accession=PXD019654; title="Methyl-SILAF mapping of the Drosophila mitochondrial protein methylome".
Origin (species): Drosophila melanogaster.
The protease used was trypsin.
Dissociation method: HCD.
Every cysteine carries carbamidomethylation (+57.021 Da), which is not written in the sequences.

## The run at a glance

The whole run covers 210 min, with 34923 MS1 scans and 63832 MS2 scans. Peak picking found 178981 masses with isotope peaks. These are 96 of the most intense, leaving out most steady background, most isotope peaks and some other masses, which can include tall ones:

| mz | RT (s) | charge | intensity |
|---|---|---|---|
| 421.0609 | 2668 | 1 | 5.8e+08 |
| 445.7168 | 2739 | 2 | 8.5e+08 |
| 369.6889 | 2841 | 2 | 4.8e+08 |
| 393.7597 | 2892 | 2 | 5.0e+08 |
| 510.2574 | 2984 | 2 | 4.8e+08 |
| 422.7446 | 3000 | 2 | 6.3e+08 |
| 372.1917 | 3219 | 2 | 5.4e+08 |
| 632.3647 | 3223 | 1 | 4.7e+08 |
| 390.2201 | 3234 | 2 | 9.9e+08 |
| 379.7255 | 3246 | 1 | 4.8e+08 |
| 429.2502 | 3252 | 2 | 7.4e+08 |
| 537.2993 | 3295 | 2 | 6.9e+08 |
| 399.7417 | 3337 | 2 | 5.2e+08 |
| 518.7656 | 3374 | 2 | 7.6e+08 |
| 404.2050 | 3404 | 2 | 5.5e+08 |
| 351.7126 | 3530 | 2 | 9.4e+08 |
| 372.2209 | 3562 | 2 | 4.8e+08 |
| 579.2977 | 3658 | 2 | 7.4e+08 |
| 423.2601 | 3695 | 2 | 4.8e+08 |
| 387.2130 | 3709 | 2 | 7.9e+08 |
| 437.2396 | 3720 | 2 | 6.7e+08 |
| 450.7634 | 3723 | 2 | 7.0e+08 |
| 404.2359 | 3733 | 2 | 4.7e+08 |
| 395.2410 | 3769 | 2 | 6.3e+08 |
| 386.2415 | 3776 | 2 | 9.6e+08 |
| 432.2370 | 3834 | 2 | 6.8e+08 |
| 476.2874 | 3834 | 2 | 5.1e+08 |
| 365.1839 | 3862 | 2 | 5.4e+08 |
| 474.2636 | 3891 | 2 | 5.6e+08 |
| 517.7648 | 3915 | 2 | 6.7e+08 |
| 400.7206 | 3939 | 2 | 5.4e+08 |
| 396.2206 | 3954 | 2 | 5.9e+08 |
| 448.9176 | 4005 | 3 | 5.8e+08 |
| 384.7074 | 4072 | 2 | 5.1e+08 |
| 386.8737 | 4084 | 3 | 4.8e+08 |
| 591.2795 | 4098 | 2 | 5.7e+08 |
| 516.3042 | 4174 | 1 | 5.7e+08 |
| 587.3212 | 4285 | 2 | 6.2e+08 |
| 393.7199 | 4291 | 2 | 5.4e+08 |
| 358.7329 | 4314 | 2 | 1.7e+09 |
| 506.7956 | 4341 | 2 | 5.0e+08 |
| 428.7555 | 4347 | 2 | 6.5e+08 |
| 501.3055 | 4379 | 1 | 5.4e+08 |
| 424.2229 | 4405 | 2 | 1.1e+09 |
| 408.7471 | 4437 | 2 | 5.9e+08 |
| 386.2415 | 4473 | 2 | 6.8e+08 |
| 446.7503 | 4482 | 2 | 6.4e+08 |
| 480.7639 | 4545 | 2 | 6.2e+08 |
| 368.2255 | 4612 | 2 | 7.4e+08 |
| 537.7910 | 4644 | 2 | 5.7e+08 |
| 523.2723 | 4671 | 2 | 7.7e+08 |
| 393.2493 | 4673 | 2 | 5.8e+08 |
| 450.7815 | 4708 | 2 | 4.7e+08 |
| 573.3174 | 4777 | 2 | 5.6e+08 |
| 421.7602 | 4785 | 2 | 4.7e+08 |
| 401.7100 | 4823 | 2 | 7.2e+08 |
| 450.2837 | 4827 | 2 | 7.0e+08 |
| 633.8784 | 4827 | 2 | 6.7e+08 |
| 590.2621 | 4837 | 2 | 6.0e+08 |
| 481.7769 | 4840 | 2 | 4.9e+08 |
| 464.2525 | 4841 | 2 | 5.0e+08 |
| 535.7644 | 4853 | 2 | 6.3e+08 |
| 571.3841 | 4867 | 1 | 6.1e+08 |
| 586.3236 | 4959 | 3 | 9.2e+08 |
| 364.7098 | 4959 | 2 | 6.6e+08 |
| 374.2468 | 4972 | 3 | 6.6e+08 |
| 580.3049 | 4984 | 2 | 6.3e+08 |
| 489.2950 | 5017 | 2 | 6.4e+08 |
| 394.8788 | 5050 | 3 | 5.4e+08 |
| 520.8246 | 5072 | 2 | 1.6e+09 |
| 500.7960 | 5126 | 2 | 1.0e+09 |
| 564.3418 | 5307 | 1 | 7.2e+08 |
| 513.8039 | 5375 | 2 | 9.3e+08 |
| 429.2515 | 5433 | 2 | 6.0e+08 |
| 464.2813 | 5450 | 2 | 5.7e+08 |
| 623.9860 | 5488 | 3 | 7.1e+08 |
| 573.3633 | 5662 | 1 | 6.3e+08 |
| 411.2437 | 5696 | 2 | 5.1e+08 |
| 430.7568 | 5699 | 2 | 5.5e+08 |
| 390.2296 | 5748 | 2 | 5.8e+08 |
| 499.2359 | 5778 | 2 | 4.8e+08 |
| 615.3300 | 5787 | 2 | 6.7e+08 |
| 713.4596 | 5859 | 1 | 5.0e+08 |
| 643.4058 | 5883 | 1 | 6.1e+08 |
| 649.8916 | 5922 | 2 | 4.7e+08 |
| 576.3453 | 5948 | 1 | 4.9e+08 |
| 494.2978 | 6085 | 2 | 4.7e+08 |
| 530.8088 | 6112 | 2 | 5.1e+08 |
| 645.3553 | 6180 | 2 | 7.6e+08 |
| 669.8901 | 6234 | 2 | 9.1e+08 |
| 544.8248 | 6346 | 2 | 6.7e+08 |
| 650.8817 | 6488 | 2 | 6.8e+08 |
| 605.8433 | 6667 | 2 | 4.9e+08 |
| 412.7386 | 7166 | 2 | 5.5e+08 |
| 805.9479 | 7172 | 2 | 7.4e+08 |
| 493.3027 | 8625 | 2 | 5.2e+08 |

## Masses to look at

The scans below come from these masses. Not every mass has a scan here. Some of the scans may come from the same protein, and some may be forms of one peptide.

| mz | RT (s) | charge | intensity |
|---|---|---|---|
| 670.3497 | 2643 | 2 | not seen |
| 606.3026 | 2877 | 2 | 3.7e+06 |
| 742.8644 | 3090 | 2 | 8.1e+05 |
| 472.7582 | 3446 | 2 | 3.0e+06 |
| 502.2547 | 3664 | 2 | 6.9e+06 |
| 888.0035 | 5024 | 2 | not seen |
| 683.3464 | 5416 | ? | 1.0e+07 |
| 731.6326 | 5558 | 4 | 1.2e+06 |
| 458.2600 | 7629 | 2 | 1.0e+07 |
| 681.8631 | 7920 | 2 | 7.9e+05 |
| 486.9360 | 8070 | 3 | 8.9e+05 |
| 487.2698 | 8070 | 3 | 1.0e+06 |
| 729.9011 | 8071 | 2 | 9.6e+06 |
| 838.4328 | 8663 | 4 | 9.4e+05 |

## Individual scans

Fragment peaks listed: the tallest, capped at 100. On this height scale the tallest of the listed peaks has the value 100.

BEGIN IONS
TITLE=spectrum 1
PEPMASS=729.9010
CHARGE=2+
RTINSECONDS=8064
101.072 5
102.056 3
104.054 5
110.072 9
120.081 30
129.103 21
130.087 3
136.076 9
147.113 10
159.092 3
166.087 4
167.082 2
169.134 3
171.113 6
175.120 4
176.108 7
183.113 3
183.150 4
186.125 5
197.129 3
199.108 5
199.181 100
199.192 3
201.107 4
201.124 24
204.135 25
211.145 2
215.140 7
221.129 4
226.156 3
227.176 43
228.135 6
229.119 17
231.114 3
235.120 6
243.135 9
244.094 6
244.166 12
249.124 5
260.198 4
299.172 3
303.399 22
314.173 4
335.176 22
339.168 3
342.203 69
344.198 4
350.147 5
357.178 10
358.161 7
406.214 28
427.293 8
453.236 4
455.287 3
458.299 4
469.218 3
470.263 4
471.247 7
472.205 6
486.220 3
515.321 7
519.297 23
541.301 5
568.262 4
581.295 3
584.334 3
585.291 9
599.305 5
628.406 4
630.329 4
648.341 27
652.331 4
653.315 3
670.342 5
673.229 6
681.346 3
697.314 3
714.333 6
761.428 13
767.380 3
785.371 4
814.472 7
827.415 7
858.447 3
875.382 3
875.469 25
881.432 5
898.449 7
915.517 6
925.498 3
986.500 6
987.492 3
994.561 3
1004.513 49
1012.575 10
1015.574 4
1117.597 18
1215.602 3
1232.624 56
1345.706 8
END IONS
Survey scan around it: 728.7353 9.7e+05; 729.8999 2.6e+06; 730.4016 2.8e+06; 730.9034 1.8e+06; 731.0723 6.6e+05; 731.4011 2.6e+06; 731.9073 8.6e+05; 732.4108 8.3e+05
Top candidate: ILDIENIELAMGK (0.99)
Protein: Mitochondrial import inner membrane translocase subunit TIM44 (CG11779, Q8IHE3)
Peak labels: 102.056 is immonium E | 104.054 is immonium M | 129.103 is y1-18 | 130.087 is y1-17 | 147.113 is y1 | 186.125 is y2-18 | 199.181 is a2 | 201.124 is internal LD-28 | 204.135 is y2 | 215.140 is internal IE-28 | 227.176 is b2 | 228.135 is internal NI | 229.119 is internal LD | 243.135 is internal IE | 244.094 is internal EN | 314.173 is internal ELA | 335.176 is y3 | 339.168 is internal IEN-18 | 342.203 is b3 | 357.178 is internal IEN | 358.161 is internal DIE | 406.214 is y4 | 427.293 is a4 | 455.287 is b4 | 470.263 is internal IENI | 471.247 is internal LDIE | 472.205 is internal DIEN | 486.220 is internal ENIE | 519.297 is y5 | 584.334 is b5 | 630.329 is y6-18 | 648.341 is y6 | 681.346 is b6-17 | 761.428 is y7 | 858.447 is y8-17 | 875.469 is y8 | 986.500 is y9-18 | 987.492 is y9-17 | 1004.513 is y9 | 1117.597 is y10 | 1215.602 is y11-17 | 1232.624 is y11 | 1345.706 is y12

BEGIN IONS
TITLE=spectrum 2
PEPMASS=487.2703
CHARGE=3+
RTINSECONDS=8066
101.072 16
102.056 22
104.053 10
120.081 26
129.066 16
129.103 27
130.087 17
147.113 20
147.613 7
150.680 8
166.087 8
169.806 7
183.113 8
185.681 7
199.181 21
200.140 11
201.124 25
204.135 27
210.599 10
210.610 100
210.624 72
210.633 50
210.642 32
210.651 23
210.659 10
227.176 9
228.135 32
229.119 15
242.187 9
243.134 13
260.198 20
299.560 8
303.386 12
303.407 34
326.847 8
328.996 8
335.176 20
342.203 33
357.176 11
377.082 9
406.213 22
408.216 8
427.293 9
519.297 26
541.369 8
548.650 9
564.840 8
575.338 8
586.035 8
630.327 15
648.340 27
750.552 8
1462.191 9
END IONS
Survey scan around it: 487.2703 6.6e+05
Top candidate: ILDIENIELAMGK picked at isotope +1 (0.99)
Protein: Mitochondrial import inner membrane translocase subunit TIM44 (CG11779, Q8IHE3)
Peak labels: 102.056 is immonium E | 104.053 is immonium M | 129.103 is y1-18 | 130.087 is y1-17 | 147.113 is y1 | 199.181 is a2 | 204.135 is y2 | 227.176 is b2 | 335.176 is y3 | 342.203 is b3 | 357.176 is internal IEN | 406.213 is y4 | 519.297 is y5 | 630.327 is y6-18 | 648.340 is y6

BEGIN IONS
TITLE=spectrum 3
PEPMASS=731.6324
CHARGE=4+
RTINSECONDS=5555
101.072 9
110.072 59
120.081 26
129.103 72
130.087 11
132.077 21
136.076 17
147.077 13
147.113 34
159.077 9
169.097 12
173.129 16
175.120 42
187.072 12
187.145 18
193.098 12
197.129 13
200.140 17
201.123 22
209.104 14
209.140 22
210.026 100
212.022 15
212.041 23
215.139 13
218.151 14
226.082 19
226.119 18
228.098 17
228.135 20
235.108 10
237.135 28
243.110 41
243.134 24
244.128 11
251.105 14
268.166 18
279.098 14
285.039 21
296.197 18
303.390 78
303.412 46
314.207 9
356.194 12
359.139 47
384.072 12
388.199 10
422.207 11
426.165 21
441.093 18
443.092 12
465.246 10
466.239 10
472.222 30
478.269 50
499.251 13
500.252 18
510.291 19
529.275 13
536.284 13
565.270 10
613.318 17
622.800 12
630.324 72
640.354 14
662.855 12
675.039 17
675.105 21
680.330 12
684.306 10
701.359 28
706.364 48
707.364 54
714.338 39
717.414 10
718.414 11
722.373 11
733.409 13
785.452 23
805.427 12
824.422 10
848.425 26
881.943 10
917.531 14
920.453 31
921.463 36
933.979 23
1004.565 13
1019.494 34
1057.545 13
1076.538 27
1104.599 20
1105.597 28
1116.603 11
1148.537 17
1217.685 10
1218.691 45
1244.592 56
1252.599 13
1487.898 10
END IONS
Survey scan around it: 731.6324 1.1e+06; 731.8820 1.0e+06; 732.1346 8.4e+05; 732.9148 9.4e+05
Top candidate: HVIDAHTSPVPAVLEIPSKDHPYDASK (0.90)
Protein: V-type proton ATPase subunit F 1 (Vha14-1, Q24583)
Peak labels: 110.072 is immonium H | 129.103 is y1-18 | 130.087 is y1-17 | 136.076 is immonium Y | 147.113 is y1 | 209.140 is a2 | 237.135 is b2 | 422.207 is b8-18(2+) | 465.246 is b4 | 529.275 is b10(2+) | 536.284 is b5 | 613.318 is b12(2+) | 622.800 is y11(2+) | 662.855 is b13(2+) | 680.330 is y6 | 933.979 is y17(2+) | 1057.545 is b10 | 1244.592 is y11

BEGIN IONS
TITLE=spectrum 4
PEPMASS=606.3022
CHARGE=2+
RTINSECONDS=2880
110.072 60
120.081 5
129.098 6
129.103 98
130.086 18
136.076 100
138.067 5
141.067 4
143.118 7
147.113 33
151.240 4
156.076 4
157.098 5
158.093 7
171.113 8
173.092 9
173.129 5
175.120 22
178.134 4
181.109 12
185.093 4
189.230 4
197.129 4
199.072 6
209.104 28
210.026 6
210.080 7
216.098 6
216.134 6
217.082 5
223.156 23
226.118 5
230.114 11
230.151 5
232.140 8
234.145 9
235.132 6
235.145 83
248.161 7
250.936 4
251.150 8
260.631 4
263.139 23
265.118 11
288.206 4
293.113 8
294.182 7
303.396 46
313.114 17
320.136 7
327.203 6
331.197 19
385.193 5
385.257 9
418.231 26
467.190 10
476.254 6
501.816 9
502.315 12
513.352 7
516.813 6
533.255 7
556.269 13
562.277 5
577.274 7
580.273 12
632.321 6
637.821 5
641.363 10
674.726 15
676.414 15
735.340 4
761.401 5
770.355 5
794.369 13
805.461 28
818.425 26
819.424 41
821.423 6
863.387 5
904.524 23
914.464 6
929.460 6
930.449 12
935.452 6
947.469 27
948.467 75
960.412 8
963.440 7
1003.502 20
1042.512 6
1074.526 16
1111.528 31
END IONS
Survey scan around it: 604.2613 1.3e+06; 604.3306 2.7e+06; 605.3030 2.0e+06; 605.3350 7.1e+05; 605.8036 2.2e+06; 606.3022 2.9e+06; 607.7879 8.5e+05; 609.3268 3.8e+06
Top candidate: HAEEIVDSPSK (0.99)
Protein: Msr-110, isoform C (Msr-110, Q8IQ63)
Peak labels: 110.072 is immonium H | 129.103 is y1-18 | 130.086 is y1-17 | 147.113 is y1 | 181.109 is a2 | 209.104 is b2 | 216.134 is y2-18 | 234.145 is y2 | 320.136 is b3-18 | 331.197 is y3 | 418.231 is y4 | 467.190 is b4 | 533.255 is y5 | 580.273 is b5 | 632.321 is y6 | 794.369 is b7 | 863.387 is b8-18 | 1003.502 is y9 | 1074.526 is y10

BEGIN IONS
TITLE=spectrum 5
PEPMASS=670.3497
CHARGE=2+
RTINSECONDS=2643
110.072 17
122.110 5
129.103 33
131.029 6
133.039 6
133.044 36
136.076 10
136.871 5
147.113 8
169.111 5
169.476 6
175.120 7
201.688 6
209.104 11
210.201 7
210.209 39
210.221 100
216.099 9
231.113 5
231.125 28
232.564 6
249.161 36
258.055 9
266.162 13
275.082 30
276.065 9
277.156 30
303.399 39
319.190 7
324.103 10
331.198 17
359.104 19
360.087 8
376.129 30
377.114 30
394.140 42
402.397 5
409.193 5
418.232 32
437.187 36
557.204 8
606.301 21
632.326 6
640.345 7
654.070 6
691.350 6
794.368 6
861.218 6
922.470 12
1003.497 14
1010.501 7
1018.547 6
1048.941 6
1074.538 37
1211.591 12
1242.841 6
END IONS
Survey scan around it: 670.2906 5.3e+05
Compared with scan 4, the neutral mass is about 128.10 Da heavier. The peaks in common include scan 4's y1, y3, y4, y6, y9 and y10. Moved by the same mass: scan 4's b7 to 922.470 (b8 here).
Top candidate: KHAEEIVDSPSK (0.99)
Protein: Msr-110, isoform C (Msr-110, Q8IQ63)
Peak labels: 110.072 is immonium H | 129.103 is y1-18 | 147.113 is y1 | 266.162 is b2 | 319.190 is b3-18 | 331.198 is y3 | 418.232 is y4 | 606.301 is y11(2+) | 632.326 is y6 | 922.470 is b8 | 1003.497 is y9 | 1074.538 is y10 | 1211.591 is y11

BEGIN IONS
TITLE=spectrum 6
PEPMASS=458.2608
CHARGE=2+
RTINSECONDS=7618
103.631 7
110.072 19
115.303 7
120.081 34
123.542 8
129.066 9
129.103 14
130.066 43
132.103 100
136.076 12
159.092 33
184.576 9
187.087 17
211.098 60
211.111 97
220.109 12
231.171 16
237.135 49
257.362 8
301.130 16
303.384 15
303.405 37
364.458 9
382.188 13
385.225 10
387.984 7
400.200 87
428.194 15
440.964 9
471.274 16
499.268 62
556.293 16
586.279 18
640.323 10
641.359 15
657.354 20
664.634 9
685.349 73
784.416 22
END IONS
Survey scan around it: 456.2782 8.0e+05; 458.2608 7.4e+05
Top candidate: VHYVWVL (0.98)
Protein: Mitochondrial import inner membrane translocase subunit TIM44 (CG11779, Q8IHE3)
Peak labels: 110.072 is immonium H | 132.103 is y1 | 136.076 is immonium Y | 159.092 is immonium W | 231.171 is y2 | 237.135 is b2 | 301.130 is internal HY | 382.188 is b3-18 | 385.225 is internal VWV | 400.200 is b3 | 471.274 is a4 | 499.268 is b4 | 586.279 is internal HYVW | 657.354 is a5 | 685.349 is b5 | 784.416 is b6

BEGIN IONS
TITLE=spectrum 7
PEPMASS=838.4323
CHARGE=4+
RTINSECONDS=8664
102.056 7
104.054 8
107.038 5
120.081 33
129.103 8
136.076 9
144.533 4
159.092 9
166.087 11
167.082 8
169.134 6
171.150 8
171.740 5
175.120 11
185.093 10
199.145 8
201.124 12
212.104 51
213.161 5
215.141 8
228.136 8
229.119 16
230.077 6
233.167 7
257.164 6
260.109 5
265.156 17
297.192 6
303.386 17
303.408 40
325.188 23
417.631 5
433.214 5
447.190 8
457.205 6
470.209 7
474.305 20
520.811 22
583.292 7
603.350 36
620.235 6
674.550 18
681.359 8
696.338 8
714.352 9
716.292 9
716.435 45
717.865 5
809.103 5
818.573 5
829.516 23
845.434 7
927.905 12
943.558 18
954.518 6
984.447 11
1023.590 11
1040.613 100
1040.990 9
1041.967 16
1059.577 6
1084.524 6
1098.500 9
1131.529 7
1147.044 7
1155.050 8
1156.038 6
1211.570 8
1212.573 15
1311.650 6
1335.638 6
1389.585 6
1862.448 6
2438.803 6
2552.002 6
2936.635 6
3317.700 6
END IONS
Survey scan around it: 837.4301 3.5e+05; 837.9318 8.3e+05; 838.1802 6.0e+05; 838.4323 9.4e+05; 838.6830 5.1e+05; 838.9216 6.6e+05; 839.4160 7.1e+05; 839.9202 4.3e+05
Top candidate: IDPSFDQKDFLRDCETDIIPNILESIVR picked at isotope +2 (0.90)
Protein: Mitochondrial import inner membrane translocase subunit TIM44 (CG11779, Q8IHE3)
Peak labels: 102.056 is immonium E | 120.081 is immonium F | 167.082 is internal PS-18 | 175.120 is y1 | 185.093 is internal PS | 201.124 is a2 | 212.104 is internal PN | 213.161 is internal IV | 228.136 is internal NI | 229.119 is b2 | 257.164 is y2-17 | 325.188 is internal IPN | 447.190 is internal DPSF | 474.305 is y4 | 520.811 is y9(2+) | 603.350 is y5 | 716.435 is y6 | 829.516 is y7 | 943.558 is y8 | 984.447 is b16(2+) | 1023.590 is y9-17 | 1040.613 is y9 | 1041.967 is b17(2+) | 1098.500 is b18(2+) | 1155.050 is b19(2+)

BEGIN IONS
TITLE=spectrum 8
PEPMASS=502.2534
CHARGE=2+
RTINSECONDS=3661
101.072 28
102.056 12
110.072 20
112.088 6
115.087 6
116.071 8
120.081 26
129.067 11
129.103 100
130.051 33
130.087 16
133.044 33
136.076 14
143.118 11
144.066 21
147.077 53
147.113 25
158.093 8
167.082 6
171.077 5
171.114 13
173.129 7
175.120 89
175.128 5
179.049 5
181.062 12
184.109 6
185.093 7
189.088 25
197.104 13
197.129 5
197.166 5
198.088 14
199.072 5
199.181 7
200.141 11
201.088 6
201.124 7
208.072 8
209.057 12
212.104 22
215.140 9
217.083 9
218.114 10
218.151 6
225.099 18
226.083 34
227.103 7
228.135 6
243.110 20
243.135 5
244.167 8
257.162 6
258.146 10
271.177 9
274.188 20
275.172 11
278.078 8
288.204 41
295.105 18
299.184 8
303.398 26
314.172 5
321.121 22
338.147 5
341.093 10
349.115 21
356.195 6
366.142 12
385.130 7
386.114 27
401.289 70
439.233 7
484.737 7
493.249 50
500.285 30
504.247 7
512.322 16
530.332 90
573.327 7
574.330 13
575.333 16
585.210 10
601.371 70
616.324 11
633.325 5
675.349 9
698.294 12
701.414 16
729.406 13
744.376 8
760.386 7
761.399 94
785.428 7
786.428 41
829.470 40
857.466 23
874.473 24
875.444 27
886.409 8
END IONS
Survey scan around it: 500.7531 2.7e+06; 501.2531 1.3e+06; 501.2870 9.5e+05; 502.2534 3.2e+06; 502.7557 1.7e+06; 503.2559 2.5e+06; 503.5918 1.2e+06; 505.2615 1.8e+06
Top candidate: QNCAELIR (0.99)
Protein: V-type proton ATPase subunit F 1 (Vha14-1, Q24583)
Peak labels: 101.072 is a1 | 102.056 is immonium E | 112.088 is immonium R-17 | 133.044 is immonium C(cam) | 158.093 is y1-17 | 175.120 is y1 | 225.099 is b2-18 | 226.083 is b2-17 | 243.110 is b2 | 271.177 is y2-17 | 288.204 is y2 | 314.172 is internal AEL | 385.130 is b3-18 | 386.114 is b3-17 | 401.289 is y3 | 493.249 is prec-18(2+) | 512.322 is y4-18 | 530.332 is y4 | 585.210 is b5-18 | 601.371 is y5 | 698.294 is b6-18 | 744.376 is y6-17 | 761.399 is y6 | 875.444 is y7

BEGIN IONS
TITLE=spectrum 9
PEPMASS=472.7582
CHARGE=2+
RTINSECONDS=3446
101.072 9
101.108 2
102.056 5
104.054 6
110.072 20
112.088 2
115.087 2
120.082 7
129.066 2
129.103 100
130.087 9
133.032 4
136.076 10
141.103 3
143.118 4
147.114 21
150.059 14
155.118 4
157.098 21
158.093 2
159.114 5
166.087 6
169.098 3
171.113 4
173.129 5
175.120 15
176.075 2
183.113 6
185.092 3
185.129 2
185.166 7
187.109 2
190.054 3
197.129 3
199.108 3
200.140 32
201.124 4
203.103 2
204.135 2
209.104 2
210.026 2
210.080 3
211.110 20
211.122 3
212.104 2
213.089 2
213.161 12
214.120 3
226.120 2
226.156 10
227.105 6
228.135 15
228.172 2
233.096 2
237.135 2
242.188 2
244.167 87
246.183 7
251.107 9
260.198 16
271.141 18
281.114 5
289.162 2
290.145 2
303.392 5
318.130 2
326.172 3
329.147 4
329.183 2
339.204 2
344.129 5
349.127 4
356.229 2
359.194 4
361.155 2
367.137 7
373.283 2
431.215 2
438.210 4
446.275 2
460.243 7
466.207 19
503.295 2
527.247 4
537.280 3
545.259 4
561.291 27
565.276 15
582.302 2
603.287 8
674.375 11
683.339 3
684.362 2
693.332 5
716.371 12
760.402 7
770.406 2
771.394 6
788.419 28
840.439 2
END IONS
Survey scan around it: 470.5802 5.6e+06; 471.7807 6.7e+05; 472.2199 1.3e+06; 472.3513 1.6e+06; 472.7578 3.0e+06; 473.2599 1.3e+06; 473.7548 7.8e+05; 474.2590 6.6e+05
Top candidate: GVNLTTDPK (0.99)
Protein: Msr-110, isoform C (Msr-110, Q8IQ63)
Peak labels: 101.108 is immonium K | 129.103 is a2 | 130.087 is y1-17 | 147.114 is y1 | 157.098 is b2 | 185.092 is internal DP-28 | 200.140 is internal NL-28 | 203.103 is internal TT | 213.089 is internal DP | 214.120 is internal VN | 226.156 is y2-18 | 228.135 is internal NL | 244.167 is y2 | 271.141 is b3 | 318.130 is internal TTD | 329.183 is internal NLT | 359.194 is y3 | 431.215 is internal LTTD | 460.243 is y4 | 561.291 is y5 | 674.375 is y6 | 683.339 is b7-18 | 770.406 is y7-18 | 771.394 is y7-17 | 788.419 is y7

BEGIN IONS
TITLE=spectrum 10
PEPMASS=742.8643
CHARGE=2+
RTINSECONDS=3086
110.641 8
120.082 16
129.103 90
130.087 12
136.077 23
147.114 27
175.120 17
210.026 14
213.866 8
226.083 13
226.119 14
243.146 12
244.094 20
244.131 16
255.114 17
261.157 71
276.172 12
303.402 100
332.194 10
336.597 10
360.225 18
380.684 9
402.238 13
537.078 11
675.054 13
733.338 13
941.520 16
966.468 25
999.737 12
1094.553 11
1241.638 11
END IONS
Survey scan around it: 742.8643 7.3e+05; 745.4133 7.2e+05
Top candidate: ENFKNNNTYVNK (0.99)
Protein: Mitochondrial import inner membrane translocase subunit TIM44 (CG11779, Q8IHE3)
Peak labels: 120.082 is immonium F | 129.103 is y1-18 | 130.087 is y1-17 | 136.077 is immonium Y | 147.114 is y1 | 226.083 is b2-18 | 243.146 is y2-18 | 244.094 is b2 | 244.131 is y2-17 | 261.157 is y2 | 360.225 is y3 | 966.468 is y8 | 1241.638 is y10

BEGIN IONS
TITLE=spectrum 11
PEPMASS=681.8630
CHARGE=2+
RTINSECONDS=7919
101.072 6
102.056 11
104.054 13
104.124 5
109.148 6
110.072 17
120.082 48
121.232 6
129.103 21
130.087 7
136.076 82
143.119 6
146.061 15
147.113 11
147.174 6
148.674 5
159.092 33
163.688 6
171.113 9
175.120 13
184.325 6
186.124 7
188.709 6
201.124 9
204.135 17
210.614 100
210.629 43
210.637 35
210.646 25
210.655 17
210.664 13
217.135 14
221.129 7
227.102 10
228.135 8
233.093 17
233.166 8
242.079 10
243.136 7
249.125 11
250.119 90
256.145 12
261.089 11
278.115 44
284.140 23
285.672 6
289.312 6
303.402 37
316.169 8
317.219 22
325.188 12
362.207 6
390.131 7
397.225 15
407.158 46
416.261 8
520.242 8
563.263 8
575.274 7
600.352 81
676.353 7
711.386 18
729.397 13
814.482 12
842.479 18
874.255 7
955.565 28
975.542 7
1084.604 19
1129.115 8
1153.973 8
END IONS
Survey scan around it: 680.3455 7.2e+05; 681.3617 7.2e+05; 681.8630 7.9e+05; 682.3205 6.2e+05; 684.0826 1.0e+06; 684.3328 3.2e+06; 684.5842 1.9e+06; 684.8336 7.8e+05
Top candidate: NYELLEPWLGK picked at isotope +1 (0.99)
Protein: Probable cytochrome P450 4s3 (Cyp4s3, Q9VXY0)
Peak labels: 102.056 is immonium E | 129.103 is y1-18 | 130.087 is y1-17 | 136.076 is immonium Y | 143.119 is internal LG-28 | 147.113 is y1 | 159.092 is immonium W | 171.113 is internal LG | 186.124 is y2-18 | 204.135 is y2 | 227.102 is internal EP | 243.136 is internal EL | 250.119 is a2 | 256.145 is internal PW-28 | 261.089 is b2-17 | 278.115 is b2 | 284.140 is internal PW | 317.219 is y3 | 390.131 is b3-17 | 397.225 is internal PWL | 407.158 is b3 | 520.242 is b4 | 600.352 is y5 | 711.386 is y6-18 | 729.397 is y6 | 842.479 is y7 | 955.565 is y8 | 1084.604 is y9

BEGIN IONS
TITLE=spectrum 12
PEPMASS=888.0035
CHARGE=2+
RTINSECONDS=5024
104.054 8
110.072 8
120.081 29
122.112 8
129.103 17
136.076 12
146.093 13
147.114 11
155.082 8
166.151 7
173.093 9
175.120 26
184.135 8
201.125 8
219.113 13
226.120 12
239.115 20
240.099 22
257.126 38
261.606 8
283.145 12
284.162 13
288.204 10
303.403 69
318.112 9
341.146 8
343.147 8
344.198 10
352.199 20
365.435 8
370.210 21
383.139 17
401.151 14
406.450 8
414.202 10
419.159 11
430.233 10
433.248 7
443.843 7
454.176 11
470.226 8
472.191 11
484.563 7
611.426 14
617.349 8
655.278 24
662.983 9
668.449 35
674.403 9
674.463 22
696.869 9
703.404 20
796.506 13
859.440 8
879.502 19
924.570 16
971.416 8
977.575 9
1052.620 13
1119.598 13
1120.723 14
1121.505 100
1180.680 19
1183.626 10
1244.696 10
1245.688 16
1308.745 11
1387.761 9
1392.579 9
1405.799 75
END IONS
Top candidate: QQLPQQQQQGPIIIR (0.99)
Protein: Msr-110, isoform C (Msr-110, Q8IQ63)
Peak labels: 175.120 is y1 | 239.115 is b2-18 | 240.099 is b2-17 | 257.126 is b2 | 288.204 is y2 | 352.199 is b3-18 | 370.210 is b3 | 611.426 is y5 | 668.449 is y6 | 703.404 is y12(2+) | 796.506 is y7 | 924.570 is y8 | 1052.620 is y9 | 1180.680 is y10 | 1308.745 is y11 | 1405.799 is y12

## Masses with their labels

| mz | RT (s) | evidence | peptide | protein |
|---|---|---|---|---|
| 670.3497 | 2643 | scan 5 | KHAEEIVDSPSK | Msr-110 |
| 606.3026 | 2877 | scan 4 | HAEEIVDSPSK | Msr-110 |
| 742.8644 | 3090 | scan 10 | ENFKNNNTYVNK | Mitochondrial import inner membrane translocase subunit TIM44 (Q8IHE3) |
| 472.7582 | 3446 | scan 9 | GVNLTTDPK | Msr-110 |
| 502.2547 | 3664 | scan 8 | QNCAELIR | Vha14-1 |
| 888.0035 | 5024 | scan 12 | QQLPQQQQQGPIIIR | Msr-110 |
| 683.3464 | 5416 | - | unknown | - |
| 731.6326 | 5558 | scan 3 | HVIDAHTSPVPAVLEIPSKDHPYDASK | Vha14-1 |
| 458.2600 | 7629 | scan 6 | VHYVWVL | Mitochondrial import inner membrane translocase subunit TIM44 (Q8IHE3) |
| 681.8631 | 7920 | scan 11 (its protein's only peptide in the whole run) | NYELLEPWLGK picked at isotope +1 | Cyp4s3 (rests on one peptide) |
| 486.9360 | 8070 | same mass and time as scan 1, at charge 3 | ILDIENIELAMGK | Mitochondrial import inner membrane translocase subunit TIM44 (Q8IHE3) |
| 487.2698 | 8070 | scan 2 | ILDIENIELAMGK picked at isotope +1 | Mitochondrial import inner membrane translocase subunit TIM44 (Q8IHE3) |
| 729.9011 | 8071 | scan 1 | ILDIENIELAMGK | Mitochondrial import inner membrane translocase subunit TIM44 (Q8IHE3) |
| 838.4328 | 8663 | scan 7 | IDPSFDQKDFLRDCETDIIPNILESIVR picked at isotope +2 | Mitochondrial import inner membrane translocase subunit TIM44 (Q8IHE3) |

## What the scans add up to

- Scans 1, 2, 6, 7 and 10: 4 peptides of Mitochondrial import inner membrane translocase subunit TIM44 (CG11779, Q8IHE3). These scans cover residues 253-264, 313-340, 376-388 and 426-432 of its 459 residues.
- Scans 3 and 8: 2 peptides of V-type proton ATPase subunit F 1 (Vha14-1, Q24583). These scans cover residues 72-106 of its 124 residues.
- Scans 4, 5, 9 and 12: 4 peptides of Msr-110, isoform C (Msr-110, Q8IQ63). These scans cover residues 207-218, 225-233 and 316-330 of its 625 residues.